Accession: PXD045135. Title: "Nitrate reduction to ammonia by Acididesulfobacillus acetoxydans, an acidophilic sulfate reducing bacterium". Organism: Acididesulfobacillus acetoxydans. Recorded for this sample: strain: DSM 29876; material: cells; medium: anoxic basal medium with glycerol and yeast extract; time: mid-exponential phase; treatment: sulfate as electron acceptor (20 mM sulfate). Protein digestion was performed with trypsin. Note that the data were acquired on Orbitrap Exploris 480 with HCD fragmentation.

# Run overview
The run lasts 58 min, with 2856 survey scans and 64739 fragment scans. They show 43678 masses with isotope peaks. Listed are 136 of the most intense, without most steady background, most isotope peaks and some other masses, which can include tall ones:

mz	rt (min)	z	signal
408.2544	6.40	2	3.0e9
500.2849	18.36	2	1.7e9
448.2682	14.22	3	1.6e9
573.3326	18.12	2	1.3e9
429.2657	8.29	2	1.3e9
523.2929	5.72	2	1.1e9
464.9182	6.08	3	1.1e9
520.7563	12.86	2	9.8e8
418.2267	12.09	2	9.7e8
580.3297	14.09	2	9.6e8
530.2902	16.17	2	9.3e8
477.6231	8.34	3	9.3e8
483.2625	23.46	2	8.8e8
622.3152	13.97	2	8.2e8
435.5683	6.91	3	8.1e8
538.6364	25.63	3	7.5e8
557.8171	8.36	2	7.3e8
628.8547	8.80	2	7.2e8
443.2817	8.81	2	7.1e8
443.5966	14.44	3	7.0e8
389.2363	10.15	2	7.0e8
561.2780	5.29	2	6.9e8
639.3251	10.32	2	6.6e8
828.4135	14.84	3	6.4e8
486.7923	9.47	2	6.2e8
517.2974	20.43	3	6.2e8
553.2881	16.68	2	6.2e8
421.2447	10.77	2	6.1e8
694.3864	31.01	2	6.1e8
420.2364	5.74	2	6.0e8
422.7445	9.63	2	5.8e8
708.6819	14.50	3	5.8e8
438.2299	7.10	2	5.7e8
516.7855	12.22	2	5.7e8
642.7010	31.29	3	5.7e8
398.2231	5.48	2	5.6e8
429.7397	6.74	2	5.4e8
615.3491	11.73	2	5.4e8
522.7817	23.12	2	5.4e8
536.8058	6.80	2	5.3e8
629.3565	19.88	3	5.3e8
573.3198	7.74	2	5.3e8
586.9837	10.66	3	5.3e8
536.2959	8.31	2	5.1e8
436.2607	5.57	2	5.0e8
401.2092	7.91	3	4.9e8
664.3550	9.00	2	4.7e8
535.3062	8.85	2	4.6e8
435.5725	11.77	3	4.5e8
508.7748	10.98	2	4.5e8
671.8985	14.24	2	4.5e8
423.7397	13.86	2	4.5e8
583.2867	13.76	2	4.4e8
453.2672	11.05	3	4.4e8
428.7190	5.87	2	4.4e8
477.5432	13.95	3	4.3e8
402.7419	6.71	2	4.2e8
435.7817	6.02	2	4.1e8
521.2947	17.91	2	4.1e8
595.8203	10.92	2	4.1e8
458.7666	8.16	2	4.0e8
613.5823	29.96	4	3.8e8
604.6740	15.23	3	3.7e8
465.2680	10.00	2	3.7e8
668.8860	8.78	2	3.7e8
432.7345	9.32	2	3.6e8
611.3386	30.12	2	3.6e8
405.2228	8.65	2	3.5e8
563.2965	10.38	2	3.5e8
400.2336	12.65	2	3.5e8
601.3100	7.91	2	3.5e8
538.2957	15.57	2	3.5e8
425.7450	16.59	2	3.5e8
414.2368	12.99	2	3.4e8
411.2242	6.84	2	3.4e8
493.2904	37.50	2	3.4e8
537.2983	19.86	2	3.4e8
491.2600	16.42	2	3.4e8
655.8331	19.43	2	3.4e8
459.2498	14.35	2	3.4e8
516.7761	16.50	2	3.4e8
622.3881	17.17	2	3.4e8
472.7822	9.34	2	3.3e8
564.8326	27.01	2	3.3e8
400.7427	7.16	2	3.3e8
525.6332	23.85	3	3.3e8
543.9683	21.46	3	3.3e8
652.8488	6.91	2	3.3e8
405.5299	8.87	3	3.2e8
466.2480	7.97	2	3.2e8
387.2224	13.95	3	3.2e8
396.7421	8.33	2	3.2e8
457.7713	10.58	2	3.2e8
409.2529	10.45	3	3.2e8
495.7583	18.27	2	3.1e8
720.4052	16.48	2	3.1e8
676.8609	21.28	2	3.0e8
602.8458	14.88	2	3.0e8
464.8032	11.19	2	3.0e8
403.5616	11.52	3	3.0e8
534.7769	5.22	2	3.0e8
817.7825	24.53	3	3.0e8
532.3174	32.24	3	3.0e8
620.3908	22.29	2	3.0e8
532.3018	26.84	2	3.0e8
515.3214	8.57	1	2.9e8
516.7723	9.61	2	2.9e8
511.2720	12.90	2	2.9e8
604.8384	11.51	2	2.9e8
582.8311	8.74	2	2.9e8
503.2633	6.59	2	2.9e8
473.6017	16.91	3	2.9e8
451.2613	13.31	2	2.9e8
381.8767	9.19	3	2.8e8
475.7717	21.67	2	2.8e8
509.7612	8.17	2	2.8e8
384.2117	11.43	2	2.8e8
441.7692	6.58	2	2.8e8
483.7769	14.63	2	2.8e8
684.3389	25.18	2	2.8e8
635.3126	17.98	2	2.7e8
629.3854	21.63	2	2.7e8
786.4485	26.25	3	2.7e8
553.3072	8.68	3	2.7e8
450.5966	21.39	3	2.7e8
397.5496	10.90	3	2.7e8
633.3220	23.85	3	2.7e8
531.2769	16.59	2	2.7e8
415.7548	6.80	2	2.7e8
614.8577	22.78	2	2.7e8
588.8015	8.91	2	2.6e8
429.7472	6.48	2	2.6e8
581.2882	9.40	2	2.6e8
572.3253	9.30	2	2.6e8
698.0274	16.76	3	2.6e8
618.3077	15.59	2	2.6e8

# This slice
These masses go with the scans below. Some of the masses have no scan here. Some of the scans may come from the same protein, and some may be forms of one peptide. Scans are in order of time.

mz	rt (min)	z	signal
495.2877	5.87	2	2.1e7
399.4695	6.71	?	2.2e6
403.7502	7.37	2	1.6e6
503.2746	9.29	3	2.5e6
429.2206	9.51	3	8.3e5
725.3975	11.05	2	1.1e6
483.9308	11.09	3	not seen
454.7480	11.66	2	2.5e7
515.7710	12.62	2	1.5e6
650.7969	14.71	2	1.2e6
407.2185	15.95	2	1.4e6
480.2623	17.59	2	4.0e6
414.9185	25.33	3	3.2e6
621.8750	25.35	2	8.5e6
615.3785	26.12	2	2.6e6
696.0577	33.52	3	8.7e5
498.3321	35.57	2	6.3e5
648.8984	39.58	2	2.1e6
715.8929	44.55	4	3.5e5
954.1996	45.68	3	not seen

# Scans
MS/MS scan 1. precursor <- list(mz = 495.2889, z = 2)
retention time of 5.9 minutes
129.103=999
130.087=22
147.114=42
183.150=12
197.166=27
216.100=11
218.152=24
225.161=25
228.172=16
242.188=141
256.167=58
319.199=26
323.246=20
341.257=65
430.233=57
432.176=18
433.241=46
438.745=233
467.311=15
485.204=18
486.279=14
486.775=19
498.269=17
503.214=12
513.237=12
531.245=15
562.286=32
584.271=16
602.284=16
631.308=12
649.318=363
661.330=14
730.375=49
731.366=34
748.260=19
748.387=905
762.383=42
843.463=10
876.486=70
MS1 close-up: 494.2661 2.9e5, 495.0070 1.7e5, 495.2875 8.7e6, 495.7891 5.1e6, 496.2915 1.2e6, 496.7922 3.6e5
Peaks accounted for: [(147.114, "y1 +K"), (218.152, "y2 +A"), (319.199, "y3 +T"), (433.241, "y4 +N"), (562.286, "y5 +E"), (649.318, "y6 +S"), (748.387, "y7 +V"), (876.486, "y8 +K"), (438.745, "y8(2+)"), (242.188, "b2 +LK"), (341.257, "b3 +V"), (843.463, "b8"), (129.103, "y1-H2O"), (130.087, "y1-NH3"), (631.308, "y6-H2O"), (730.375, "y7-H2O"), (731.366, "y7-NH3"), (430.233, "y8-NH3(2+)"), (225.161, "b2-NH3"), (323.246, "b3-H2O"), (486.279, "prec-H2O(2+)"), (486.775, "prec-NH3(2+)"), (216.100, "int(NT)"), (228.172, "int(KV)"), (432.176, "int(SENT)")]
What it could be:
1) LKVSENTAK (0.99)
From: Nicotinate phosphoribosyltransferase (DEACI_0507, A0A8S0Y237)

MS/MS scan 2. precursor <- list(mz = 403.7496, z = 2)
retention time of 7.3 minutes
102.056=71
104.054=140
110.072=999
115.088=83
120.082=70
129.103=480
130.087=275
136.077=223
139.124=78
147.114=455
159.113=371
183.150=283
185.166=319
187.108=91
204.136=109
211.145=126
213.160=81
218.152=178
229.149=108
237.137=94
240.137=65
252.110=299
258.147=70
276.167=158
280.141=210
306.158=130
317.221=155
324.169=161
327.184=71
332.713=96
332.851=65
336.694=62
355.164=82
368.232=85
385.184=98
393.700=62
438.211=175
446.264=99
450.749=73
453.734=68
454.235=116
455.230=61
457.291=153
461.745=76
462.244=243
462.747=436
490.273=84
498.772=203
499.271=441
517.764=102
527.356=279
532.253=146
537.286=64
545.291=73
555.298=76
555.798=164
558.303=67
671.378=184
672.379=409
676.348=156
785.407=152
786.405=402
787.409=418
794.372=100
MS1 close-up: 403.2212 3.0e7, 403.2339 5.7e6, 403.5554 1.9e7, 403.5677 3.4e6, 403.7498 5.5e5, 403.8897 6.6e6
Peaks accounted for: [(147.114, "y1 +K"), (204.136, "y2 +G"), (317.221, "y3 +I"), (527.356, "y5 +PL"), (332.713, "y6(2+) +H"), (368.232, "y7(2+) +A"), (280.141, "b3 +AAH"), (490.273, "b5 +PL"), (129.103, "y1-H2O"), (130.087, "y1-NH3"), (187.108, "y2-NH3"), (115.088, "a2"), (306.158, "int(AHP)"), (110.072, "imm H")]
What it could be:
1) AAHPLIGK (0.98)
From: DNA polymerase I (polA, A0A8S0WPX1)

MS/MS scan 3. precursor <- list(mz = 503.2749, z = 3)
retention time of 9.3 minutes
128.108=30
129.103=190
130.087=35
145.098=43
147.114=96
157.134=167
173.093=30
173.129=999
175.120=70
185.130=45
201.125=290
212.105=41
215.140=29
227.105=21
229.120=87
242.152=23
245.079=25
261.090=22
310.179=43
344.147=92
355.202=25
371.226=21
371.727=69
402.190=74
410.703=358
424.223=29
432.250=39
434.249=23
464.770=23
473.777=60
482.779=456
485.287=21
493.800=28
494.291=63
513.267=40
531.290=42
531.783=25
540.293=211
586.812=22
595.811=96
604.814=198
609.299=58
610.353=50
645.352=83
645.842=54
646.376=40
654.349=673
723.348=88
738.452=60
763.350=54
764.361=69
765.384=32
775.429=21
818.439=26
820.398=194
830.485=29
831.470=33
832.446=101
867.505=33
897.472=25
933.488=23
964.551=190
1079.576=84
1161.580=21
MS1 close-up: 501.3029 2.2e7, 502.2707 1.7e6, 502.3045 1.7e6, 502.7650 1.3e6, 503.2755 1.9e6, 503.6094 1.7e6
Peaks accounted for: [(147.114, "y1 +K"), (310.179, "y2 +Y"), (610.353, "y5 +AKT"), (738.452, "y6 +K"), (867.505, "y7 +E"), (434.249, "y7(2+)"), (964.551, "y8 +P"), (482.779, "y8(2+)"), (1079.576, "y9 +D"), (540.293, "y9(2+)"), (604.814, "y10(2+) +E"), (654.349, "y11(2+) +V"), (201.125, "b2 +SI"), (129.103, "y1-H2O"), (130.087, "y1-NH3"), (473.777, "y8-H2O(2+)"), (531.290, "y9-H2O(2+)"), (531.783, "y9-NH3(2+)"), (595.811, "y10-H2O(2+)"), (645.842, "y11-NH3(2+)"), (173.129, "a2"), (227.105, "int(PE)"), (229.120, "int(VE)"), (245.079, "int(ED)"), (344.147, "int(VED)"), (355.202, "int(PEK)")]
What it could be:
1) SIVEDPEKAKTYK (0.99)
From: nitrate reductase (quinone) (DEACI_1355, A0A8S0WF62)

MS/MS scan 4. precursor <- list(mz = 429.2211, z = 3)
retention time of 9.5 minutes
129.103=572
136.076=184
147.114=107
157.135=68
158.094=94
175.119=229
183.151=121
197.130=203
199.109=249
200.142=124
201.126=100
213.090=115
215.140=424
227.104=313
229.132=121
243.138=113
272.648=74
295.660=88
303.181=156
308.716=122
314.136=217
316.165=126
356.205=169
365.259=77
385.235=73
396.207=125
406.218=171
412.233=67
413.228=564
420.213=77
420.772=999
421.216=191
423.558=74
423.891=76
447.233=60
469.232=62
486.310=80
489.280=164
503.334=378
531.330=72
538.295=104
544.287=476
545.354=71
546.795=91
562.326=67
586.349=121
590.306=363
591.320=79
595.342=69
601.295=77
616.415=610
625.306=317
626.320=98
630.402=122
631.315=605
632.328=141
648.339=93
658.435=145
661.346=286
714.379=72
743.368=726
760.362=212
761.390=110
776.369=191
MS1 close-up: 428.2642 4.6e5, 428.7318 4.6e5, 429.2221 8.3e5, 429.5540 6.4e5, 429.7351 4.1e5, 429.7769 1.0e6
Peaks accounted for: [(175.119, "y1 +R"), (303.181, "y3 +GA"), (590.306, "y6 +GT(-h2o)F"), (295.660, "y6(2+)"), (661.346, "y7 +A"), (776.369, "y8 +D"), (356.205, "b3 +RAQ"), (413.228, "b4 +G"), (625.306, "b6 +PD"), (158.094, "y1-NH3"), (229.132, "y2-NH3"), (385.235, "a4")]
What it could be:
1) RAQGPDAGT(-h2o)FGAR (0.85)
From: Nicotinate phosphoribosyltransferase (DEACI_0507, A0A8S0Y237)

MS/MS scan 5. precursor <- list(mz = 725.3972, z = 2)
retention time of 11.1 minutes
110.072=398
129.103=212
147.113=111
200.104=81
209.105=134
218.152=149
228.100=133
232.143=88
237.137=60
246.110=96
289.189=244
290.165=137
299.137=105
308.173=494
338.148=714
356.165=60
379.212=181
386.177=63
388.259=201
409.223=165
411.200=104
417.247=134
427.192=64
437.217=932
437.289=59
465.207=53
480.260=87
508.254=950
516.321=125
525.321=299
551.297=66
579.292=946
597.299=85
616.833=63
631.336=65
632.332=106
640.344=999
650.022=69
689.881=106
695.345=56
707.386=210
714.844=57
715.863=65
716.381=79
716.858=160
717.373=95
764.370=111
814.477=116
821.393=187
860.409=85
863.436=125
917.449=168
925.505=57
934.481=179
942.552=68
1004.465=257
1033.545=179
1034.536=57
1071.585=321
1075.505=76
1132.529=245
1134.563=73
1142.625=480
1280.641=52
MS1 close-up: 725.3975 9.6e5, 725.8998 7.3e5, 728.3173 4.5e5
Peaks accounted for: [(147.113, "y1 +K"), (218.152, "y2 +A"), (289.189, "y3 +A"), (417.247, "y4 +Q"), (516.321, "y5 +V"), (814.477, "y8 +NAL"), (942.552, "y9 +Q"), (1071.585, "y10 +E"), (1142.625, "y11 +A"), (640.344, "y12(2+) +H"), (689.881, "y13(2+) +V"), (308.173, "b3 +AVH"), (379.212, "b4 +A"), (508.254, "b5 +E"), (821.393, "b8 +QNA"), (411.200, "b8(2+)"), (934.481, "b9 +L"), (1033.545, "b10 +V"), (616.833, "b12(2+) +QA"), (129.103, "y1-H2O"), (925.505, "y9-NH3"), (631.336, "y12-H2O(2+)"), (290.165, "b3-H2O"), (917.449, "b9-NH3"), (480.260, "a5"), (716.381, "prec-H2O(2+)"), (200.104, "int(QA)"), (209.105, "int(HA)"), (237.137, "int(VH)"), (338.148, "int(HAE)"), (437.217, "int(VHAE)"), (110.072, "imm H")]
What it could be:
1) AVHAEQNALVQAAK (0.99)
From: dCMP deaminase (DEACI_0364, A0A8S0XUU1)
Likely interfering peptide: SGTAGASGGEAEIEGR (2+, m/z 724.84): y2 232.143, b3 246.110, y10 1004.465, y11 1075.505, y12 1132.529

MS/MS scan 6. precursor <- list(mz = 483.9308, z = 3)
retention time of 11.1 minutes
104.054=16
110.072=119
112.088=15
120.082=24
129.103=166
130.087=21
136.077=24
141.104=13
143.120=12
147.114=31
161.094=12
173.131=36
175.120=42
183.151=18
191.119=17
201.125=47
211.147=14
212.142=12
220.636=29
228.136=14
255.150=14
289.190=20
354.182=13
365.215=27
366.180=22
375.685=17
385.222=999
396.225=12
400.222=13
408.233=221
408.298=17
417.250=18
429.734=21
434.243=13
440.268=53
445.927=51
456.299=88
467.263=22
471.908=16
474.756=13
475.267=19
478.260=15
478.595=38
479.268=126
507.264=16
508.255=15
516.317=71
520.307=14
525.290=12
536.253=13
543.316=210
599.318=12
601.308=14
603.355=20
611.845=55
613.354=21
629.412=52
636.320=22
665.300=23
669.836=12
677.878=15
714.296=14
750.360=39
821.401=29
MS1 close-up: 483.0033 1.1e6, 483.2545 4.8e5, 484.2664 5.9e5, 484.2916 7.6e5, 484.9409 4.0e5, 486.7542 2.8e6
The same neutral mass as scan 5, at another charge and at about the same time. The peaks in common include that scan's b5, b8, y1, y3, y4 and y5.
Peaks accounted for: [(147.114, "y1 +K"), (289.190, "y3 +AA"), (417.250, "y4 +Q"), (516.317, "y5 +V"), (629.412, "y6 +L"), (508.255, "b5"), (636.320, "b6 +Q"), (750.360, "b7 +N"), (375.685, "b7(2+)"), (821.401, "b8 +A"), (129.103, "y1-H2O"), (130.087, "y1-NH3"), (201.125, "y2-NH3"), (400.222, "y4-NH3"), (143.120, "a2"), (478.260, "prec-NH3(3+)"), (110.072, "imm H")]
What it could be:
1) AVHAEQNALVQAAK (0.90)
From: dCMP deaminase (DEACI_0364, A0A8S0XUU1)

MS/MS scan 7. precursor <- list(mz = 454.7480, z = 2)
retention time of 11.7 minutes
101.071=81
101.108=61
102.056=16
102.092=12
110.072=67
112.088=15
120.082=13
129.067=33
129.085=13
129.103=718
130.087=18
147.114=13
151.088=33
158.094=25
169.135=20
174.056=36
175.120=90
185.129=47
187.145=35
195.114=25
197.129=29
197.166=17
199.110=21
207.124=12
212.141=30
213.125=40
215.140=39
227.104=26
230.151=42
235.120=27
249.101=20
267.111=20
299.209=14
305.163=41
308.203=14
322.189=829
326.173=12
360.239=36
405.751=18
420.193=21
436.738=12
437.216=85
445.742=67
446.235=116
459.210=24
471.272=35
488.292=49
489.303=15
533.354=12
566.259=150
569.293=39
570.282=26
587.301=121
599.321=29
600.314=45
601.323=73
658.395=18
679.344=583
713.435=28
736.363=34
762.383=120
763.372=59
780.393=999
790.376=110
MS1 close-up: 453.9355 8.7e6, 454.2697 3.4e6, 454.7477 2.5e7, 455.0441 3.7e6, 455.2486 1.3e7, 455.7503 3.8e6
Peaks accounted for: [(175.120, "y1 +R"), (322.189, "y2 +F"), (437.216, "y3 +D"), (566.259, "y4 +E"), (679.344, "y5 +L"), (780.393, "y6 +T"), (230.151, "b2 +KT"), (587.301, "b5 +LED"), (158.094, "y1-NH3"), (305.163, "y2-NH3"), (420.193, "y3-NH3"), (762.383, "y6-H2O"), (763.372, "y6-NH3"), (212.141, "b2-H2O"), (213.125, "b2-NH3"), (569.293, "b5-H2O"), (570.282, "b5-NH3"), (101.108, "a1"), (445.742, "prec-H2O(2+)"), (446.235, "prec-NH3(2+)"), (187.145, "int(TL-CO)"), (197.129, "int(TL-H2O)"), (215.140, "int(TL)"), (459.210, "int(TLED)"), (102.056, "imm E"), (112.088, "imm R-NH3"), (120.082, "imm F")]
What it could be:
1) KTLEDFR (0.99)
From: Nicotinate phosphoribosyltransferase (DEACI_0507, A0A8S0Y237)

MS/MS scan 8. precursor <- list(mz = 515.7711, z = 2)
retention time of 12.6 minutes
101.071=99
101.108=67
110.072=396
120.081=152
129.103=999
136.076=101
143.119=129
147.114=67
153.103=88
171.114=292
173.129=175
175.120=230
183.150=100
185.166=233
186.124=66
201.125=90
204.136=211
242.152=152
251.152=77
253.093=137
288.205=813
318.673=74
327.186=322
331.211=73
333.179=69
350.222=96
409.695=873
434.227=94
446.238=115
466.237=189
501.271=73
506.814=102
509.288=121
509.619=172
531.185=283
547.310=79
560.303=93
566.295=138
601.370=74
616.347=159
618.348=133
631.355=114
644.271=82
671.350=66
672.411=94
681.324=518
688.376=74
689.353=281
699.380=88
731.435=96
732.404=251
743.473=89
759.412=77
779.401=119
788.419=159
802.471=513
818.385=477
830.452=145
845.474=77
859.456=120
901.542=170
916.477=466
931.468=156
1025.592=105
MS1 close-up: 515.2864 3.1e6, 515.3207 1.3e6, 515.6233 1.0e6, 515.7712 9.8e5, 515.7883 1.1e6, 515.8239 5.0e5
Peaks accounted for: [(175.120, "y1 +R"), (288.205, "y2 +L"), (566.295, "y4 +YD"), (681.324, "y5 +D"), (818.385, "y6 +H"), (409.695, "y6(2+)"), (931.468, "y7 +L"), (466.237, "y7(2+)"), (350.222, "b3 +VLH"), (185.166, "a2"), (531.185, "int(HDYD)"), (110.072, "imm H"), (136.076, "imm Y")]
What it could be:
1) VLHDYDLR (0.99)
From: DNA polymerase I (polA, A0A8S0WPX1)
Likely interfering peptide: KVALALTEGK (2+, m/z 515.32): y1 147.114, y2 204.136, y3 333.179, y4 434.227, y5 547.310, y6 618.348, y7 731.435, y8 802.471, y9 901.542

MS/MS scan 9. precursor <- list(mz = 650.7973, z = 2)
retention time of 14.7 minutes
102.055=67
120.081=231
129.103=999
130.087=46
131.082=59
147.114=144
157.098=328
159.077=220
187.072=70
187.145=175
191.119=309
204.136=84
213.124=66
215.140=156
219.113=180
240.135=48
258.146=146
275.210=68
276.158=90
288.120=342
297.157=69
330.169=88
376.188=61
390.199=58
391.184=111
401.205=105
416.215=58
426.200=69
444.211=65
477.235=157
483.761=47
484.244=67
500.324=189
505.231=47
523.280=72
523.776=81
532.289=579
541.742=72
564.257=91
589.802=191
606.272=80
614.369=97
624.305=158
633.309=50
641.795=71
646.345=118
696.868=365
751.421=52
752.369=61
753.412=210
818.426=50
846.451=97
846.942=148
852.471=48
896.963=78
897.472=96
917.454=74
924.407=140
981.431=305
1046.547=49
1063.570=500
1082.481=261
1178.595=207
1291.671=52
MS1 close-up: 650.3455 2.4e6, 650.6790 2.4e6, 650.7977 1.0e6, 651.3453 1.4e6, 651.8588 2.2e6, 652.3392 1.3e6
Peaks accounted for: [(147.114, "y1 +K"), (204.136, "y2 +G"), (390.199, "y4 +GE"), (477.235, "y5 +S"), (624.305, "y6 +F"), (752.369, "y7 +Q"), (924.407, "y9 +GD"), (981.431, "y10 +G"), (1082.481, "y11 +T"), (541.742, "y11(2+)"), (219.113, "b2 +AF"), (129.103, "y1-H2O"), (130.087, "y1-NH3"), (606.272, "y12-H2O(2+)"), (191.119, "a2"), (641.795, "prec-H2O(2+)"), (102.055, "imm E"), (120.081, "imm F")]
What it could be:
1) AFTGGDQFSGEGK (0.99)
From: nitrate reductase (quinone) (DEACI_1355, A0A8S0WF62)
Likely interfering peptide: GVTGEITIDPNTHNPQKK (3+, m/z 650.34): b2 157.098, b3 258.146, y2 275.210, b5 444.211, y4 500.324, y5 614.369, y6 751.421, y7 852.471, y9 1063.570, y10 1178.595

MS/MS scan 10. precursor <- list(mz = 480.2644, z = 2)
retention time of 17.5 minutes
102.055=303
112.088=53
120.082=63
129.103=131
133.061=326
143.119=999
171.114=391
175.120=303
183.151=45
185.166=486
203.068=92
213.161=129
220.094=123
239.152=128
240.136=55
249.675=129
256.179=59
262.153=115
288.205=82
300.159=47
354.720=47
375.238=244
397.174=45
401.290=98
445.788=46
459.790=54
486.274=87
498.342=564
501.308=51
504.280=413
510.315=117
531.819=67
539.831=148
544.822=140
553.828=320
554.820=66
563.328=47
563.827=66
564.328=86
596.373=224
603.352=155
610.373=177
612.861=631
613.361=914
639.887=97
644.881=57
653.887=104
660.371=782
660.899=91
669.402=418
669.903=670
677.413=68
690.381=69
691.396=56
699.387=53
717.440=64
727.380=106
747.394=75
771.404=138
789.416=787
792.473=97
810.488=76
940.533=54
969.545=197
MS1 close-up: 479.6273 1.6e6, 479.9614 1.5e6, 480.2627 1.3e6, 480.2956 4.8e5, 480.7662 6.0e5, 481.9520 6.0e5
Peaks accounted for: [(175.120, "y1 +R"), (262.153, "y2 +S"), (375.238, "y3 +L"), (504.280, "y4 +E"), (603.352, "y5 +V"), (660.371, "y6 +G"), (789.416, "y7 +E"), (171.114, "b2 +GL"), (300.159, "b3 +E"), (486.274, "y4-H2O"), (771.404, "y7-H2O"), (143.119, "a2"), (102.055, "imm E"), (112.088, "imm R-NH3")]
What it could be:
1) GLEGVELSR (0.99)
From: UDP-N-acetylmuramoyl-tripeptide--D-alanyl-D-alanine ligase (murF, A0A8S0WHS8)
Likely interfering peptide: VLVRPSGTEPLIR (3+, m/z 479.63): b2 213.161, y2 288.205, y3 401.290, y4 498.342, b8 810.488, y9 969.545

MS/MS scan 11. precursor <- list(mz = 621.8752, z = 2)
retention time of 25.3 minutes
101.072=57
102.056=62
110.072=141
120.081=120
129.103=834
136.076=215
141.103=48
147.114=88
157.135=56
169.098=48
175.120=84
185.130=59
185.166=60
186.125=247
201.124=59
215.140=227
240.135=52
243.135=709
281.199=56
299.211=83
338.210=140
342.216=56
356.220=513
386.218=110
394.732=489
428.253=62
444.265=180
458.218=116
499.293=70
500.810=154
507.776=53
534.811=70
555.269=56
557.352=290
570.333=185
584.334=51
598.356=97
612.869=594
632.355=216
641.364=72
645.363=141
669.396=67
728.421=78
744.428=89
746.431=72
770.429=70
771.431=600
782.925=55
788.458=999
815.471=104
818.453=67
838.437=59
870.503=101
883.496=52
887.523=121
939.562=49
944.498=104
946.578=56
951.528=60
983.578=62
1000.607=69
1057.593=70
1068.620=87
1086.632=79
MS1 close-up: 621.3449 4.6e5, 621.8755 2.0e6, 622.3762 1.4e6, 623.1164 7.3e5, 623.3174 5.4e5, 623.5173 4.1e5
Peaks accounted for: [(175.120, "y1 +R"), (788.458, "y7"), (394.732, "y7(2+)"), (887.523, "y8 +V"), (444.265, "y8(2+)"), (1000.607, "y9 +L"), (500.810, "y9(2+)"), (557.352, "y10(2+) +L"), (243.135, "b2 +EL"), (356.220, "b3 +L"), (1068.620, "b10"), (534.811, "b10(2+)"), (771.431, "y7-NH3"), (386.218, "y7-NH3(2+)"), (870.503, "y8-NH3"), (983.578, "y9-NH3"), (338.210, "b3-H2O"), (102.056, "a1"), (215.140, "a2"), (612.869, "prec-H2O(2+)"), (120.081, "imm F")]
What it could be:
1) ELLVPVFRGGR (0.99)
From: Nicotinate phosphoribosyltransferase (DEACI_0507, A0A8S0Y237)
Likely interfering peptide: GKIEAVGGKVEVG (2+, m/z 621.86): b2 186.125, b3 299.211, b4 428.253, b5 499.293, b6 598.356, y7 645.363, y8 744.428, y9 815.471, b10 939.562, y11 1057.593

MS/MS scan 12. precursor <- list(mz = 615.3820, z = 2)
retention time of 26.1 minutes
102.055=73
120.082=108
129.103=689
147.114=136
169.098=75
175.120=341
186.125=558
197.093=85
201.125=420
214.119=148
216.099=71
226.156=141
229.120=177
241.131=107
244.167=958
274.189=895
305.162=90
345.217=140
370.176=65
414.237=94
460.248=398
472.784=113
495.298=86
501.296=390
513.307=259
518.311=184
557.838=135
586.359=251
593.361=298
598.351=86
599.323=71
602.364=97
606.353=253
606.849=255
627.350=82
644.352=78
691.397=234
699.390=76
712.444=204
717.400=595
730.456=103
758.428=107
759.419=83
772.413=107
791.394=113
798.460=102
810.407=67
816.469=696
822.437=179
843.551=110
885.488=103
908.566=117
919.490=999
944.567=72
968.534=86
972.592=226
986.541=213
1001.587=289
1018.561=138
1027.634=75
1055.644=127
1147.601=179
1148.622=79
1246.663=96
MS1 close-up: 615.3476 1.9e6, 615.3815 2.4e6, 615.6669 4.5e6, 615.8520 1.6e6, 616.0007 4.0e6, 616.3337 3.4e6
Peaks accounted for: [(175.120, "y1 +R"), (518.311, "y4 +PVF"), (730.456, "y6 +LV"), (843.551, "y7 +L"), (972.592, "y8 +E"), (712.444, "b6"), (908.566, "b8 +PV"), (1055.644, "b9 +F"), (305.162, "y2-NH3"), (241.131, "b2-NH3"), (370.176, "b3-NH3"), (1027.634, "a9"), (102.055, "imm E"), (120.082, "imm F")]
What it could be:
1) TRELLVPVFR (0.90)
From: Nicotinate phosphoribosyltransferase (DEACI_0507, A0A8S0Y237)
Likely interfering peptide: DLGKVMGALTPK (2+, m/z 615.35): y1 147.114, b2 229.120, y2 244.167, y3 345.217, b4 414.237, b5 513.307, y6 586.359, b6 644.352, y7 717.400, b8 772.413, y8 816.469, b9 885.488, y9 944.567, b10 986.541, y10 1001.587

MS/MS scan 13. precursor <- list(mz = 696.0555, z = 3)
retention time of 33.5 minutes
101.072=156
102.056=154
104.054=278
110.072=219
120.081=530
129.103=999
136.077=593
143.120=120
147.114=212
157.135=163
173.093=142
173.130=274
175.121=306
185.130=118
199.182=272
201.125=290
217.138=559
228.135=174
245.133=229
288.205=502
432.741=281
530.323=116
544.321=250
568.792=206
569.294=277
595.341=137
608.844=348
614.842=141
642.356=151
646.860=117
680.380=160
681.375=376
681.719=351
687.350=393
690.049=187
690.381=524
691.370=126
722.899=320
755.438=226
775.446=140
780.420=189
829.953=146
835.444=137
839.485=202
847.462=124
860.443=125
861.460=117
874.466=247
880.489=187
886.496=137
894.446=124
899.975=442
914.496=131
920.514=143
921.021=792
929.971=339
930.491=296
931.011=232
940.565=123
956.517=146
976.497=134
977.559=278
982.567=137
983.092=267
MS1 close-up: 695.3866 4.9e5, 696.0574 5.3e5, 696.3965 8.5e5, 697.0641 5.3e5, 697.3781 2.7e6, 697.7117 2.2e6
Peaks accounted for: [(175.121, "y1 +R"), (288.205, "y2 +L"), (432.741, "y7(2+)"), (722.899, "y12(2+)"), (780.420, "y13(2+) +D"), (829.953, "y14(2+) +V"), (642.356, "b6"), (755.438, "b7 +L"), (835.444, "b15(2+)"), (899.975, "b16(2+) +E"), (956.517, "b17(2+) +L"), (976.497, "y8-NH3"), (690.049, "prec-H2O(3+)"), (690.381, "prec-NH3(3+)"), (101.072, "imm Q"), (102.056, "imm E"), (120.081, "imm F")]
What it could be:
1) TGLRVDLPQLESFGRELR (0.90)
From: DNA polymerase I (polA, A0A8S0WPX1)

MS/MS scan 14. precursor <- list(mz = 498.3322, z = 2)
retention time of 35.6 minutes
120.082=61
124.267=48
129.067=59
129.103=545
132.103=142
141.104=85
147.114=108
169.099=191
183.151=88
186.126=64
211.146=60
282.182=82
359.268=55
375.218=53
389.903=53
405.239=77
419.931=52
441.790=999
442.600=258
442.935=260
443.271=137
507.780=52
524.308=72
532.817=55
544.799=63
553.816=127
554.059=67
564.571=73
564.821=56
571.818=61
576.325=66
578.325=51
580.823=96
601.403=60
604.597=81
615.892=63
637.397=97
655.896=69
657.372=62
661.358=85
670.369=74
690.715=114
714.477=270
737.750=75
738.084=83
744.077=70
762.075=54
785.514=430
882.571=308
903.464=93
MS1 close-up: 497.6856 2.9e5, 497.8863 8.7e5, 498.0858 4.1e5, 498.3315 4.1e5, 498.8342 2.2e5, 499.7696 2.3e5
Peaks accounted for: [(147.114, "y1 +K"), (359.268, "y3 +LV"), (601.403, "y5 +LE"), (714.477, "y6 +L"), (785.514, "y7 +A"), (882.571, "y8 +P"), (441.790, "y8(2+)"), (211.146, "b2 +IP"), (282.182, "b3 +A"), (637.397, "b6 +LLE"), (129.103, "y1-H2O"), (183.151, "a2"), (524.308, "int(PALLE)")]
What it could be:
1) IPALLELVK (0.99)
From: Na+/solute symporter (DEACI_2474, A0A8S0XYG3)

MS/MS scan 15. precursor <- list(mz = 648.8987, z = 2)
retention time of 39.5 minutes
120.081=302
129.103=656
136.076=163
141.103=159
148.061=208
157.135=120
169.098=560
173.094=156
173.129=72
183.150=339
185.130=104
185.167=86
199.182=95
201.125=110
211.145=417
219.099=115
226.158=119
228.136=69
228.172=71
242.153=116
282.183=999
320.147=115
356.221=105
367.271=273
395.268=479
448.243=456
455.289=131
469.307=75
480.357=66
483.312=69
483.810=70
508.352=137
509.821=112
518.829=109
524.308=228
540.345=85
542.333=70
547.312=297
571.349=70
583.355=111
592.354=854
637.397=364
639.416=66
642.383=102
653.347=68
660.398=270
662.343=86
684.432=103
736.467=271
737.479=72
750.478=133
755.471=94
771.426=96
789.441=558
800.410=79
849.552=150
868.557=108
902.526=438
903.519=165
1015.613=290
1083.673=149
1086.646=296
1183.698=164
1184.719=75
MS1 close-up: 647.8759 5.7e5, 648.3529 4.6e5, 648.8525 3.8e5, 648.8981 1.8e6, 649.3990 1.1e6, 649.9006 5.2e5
Relative to scan 14, the neutral mass is about 301.13 Da heavier. Shared peaks include scan 14's b2, b3 and b6. Shifted by that mass: scan 14's y1 to 448.243 (y4 here), y3 to 660.398 (y6 here), y5 to 902.526 (y8 here), y6 to 1015.613 (y9 here), y7 to 1086.646 (y10 here).
Peaks accounted for: [(148.061, "y1 +E"), (219.099, "y2 +A"), (320.147, "y3 +T"), (448.243, "y4 +K"), (547.312, "y5 +V"), (660.398, "y6 +L"), (789.441, "y7 +E"), (902.526, "y8 +L"), (1015.613, "y9 +L"), (1086.646, "y10 +A"), (1183.698, "y11 +P"), (592.354, "y11(2+)"), (211.145, "b2 +IP"), (282.183, "b3 +A"), (395.268, "b4 +L"), (508.352, "b5 +L"), (637.397, "b6 +E"), (750.478, "b7 +L"), (849.552, "b8 +V"), (642.383, "y6-H2O"), (771.426, "y7-H2O"), (583.355, "y11-H2O(2+)"), (183.150, "a2"), (367.271, "a4"), (480.357, "a5"), (141.103, "int(PA-CO)"), (157.135, "int(AL-CO)"), (169.098, "int(PA)"), (173.094, "int(TA)"), (185.130, "int(AL)"), (228.172, "int(VK)"), (356.221, "int(LLE)"), (455.289, "int(LELV)"), (469.307, "int(LLEL)"), (524.308, "int(PALLE)")]
What it could be:
1) IPALLELVKTAE (0.99)
From: Na+/solute symporter (DEACI_2474, A0A8S0XYG3)

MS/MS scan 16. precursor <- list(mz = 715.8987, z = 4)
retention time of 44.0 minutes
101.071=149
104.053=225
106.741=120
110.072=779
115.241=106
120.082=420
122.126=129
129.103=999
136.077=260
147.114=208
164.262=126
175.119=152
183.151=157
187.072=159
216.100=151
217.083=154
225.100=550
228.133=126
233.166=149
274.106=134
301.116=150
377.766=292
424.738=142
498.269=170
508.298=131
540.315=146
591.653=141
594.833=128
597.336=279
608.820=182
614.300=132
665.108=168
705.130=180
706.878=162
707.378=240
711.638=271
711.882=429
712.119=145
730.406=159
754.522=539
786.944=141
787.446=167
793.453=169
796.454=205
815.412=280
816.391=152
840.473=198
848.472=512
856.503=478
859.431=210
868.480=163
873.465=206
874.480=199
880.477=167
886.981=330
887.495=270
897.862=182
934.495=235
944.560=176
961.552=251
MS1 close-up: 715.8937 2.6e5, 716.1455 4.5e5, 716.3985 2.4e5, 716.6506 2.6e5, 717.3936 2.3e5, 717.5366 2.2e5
Peaks accounted for: [(175.119, "y1 +R"), (508.298, "y4 +VSF"), (848.472, "y7 +PDK"), (424.738, "y7(2+)"), (961.552, "y8 +L"), (856.503, "y15(2+)"), (217.083, "b2 +TD"), (274.106, "b3 +G"), (711.638, "prec-NH3(4+)"), (104.053, "imm M"), (120.082, "imm F"), (711.882, "prec-NH3(4+) isotope")]
What it could be:
1) TDGAMAEFVKVPVTNLLLLPDKVSFR (0.90)
From: Alcohol dehydrogenase GroES-like domain protein (DEACI_1496, A0A8S0VWG3)

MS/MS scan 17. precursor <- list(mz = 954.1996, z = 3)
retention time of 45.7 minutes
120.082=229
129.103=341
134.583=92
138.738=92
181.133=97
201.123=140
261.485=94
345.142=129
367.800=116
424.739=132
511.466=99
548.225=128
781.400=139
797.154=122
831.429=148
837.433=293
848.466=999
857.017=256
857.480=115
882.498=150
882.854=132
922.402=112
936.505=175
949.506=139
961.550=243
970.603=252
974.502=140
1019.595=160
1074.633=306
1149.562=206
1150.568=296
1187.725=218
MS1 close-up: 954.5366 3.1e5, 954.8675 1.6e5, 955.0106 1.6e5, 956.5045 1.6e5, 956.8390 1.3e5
Same neutral mass as scan 16, in a different charge state, but 2 min later. Shared peaks include that scan's y7, y7(2+) and y8.
Peaks accounted for: [(848.466, "y7"), (424.739, "y7(2+)"), (961.550, "y8 +L"), (1074.633, "y9 +L"), (1187.725, "y10 +L"), (345.142, "b4"), (922.402, "b9"), (1149.562, "b11 +KV"), (837.433, "b16(2+)"), (831.429, "y7-NH3"), (201.123, "int(VT)"), (120.082, "imm F")]
What it could be:
1) TDGAMAEFVKVPVTNLLLLPDKVSFR (0.90)
From: Alcohol dehydrogenase GroES-like domain protein (DEACI_1496, A0A8S0VWG3)

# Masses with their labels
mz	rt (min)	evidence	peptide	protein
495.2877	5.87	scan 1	LKVSENTAK	Nicotinate phosphoribosyltransferase (A0A8S0Y237)
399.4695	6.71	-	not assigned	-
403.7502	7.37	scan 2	AAHPLIGK	polA
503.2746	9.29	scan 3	SIVEDPEKAKTYK	nitrate reductase (quinone) (A0A8S0WF62)
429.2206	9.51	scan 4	RAQGPDAGT(-h2o)FGAR	Nicotinate phosphoribosyltransferase (A0A8S0Y237)
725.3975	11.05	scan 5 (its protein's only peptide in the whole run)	AVHAEQNALVQAAK	dCMP deaminase (A0A8S0XUU1) (rests on one peptide)
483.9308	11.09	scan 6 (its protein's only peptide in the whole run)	AVHAEQNALVQAAK	dCMP deaminase (A0A8S0XUU1) (rests on one peptide)
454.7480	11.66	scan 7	KTLEDFR	Nicotinate phosphoribosyltransferase (A0A8S0Y237)
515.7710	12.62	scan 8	VLHDYDLR	polA
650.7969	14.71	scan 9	AFTGGDQFSGEGK	nitrate reductase (quinone) (A0A8S0WF62)
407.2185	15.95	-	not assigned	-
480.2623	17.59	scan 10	GLEGVELSR	murF
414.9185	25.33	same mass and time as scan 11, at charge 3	ELLVPVFRGGR	Nicotinate phosphoribosyltransferase (A0A8S0Y237)
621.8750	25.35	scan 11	ELLVPVFRGGR	Nicotinate phosphoribosyltransferase (A0A8S0Y237)
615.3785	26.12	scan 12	TRELLVPVFR	Nicotinate phosphoribosyltransferase (A0A8S0Y237)
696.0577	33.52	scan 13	TGLRVDLPQLESFGRELR	polA
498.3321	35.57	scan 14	IPALLELVK	Na+/solute symporter (A0A8S0XYG3)
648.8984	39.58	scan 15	IPALLELVKTAE	Na+/solute symporter (A0A8S0XYG3)
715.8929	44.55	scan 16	TDGAMAEFVKVPVTNLLLLPDKVSFR	Alcohol dehydrogenase GroES-like domain protein (A0A8S0VWG3)
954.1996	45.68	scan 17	TDGAMAEFVKVPVTNLLLLPDKVSFR	Alcohol dehydrogenase GroES-like domain protein (A0A8S0VWG3)

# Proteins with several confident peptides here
- Scans 1, 4, 7, 11 and 12: 5 peptides of Nicotinate phosphoribosyltransferase (DEACI_0507, A0A8S0Y237). These scans cover residues 153-165, 338-346 and 394-413 of its 476 residues.
- Scans 2, 8 and 13: 3 peptides of DNA polymerase I (polA, A0A8S0WPX1). These scans cover residues 271-278, 607-624 and 682-689 of its 991 residues.
- Scans 3 and 9: 2 peptides of nitrate reductase (quinone) (DEACI_1355, A0A8S0WF62). These scans cover residues 141-153 and 1062-1074 of its 1228 residues.
- Scans 14 and 15: 2 peptides of Na+/solute symporter (DEACI_2474, A0A8S0XYG3). These scans cover residues 464-475 of its 475 residues.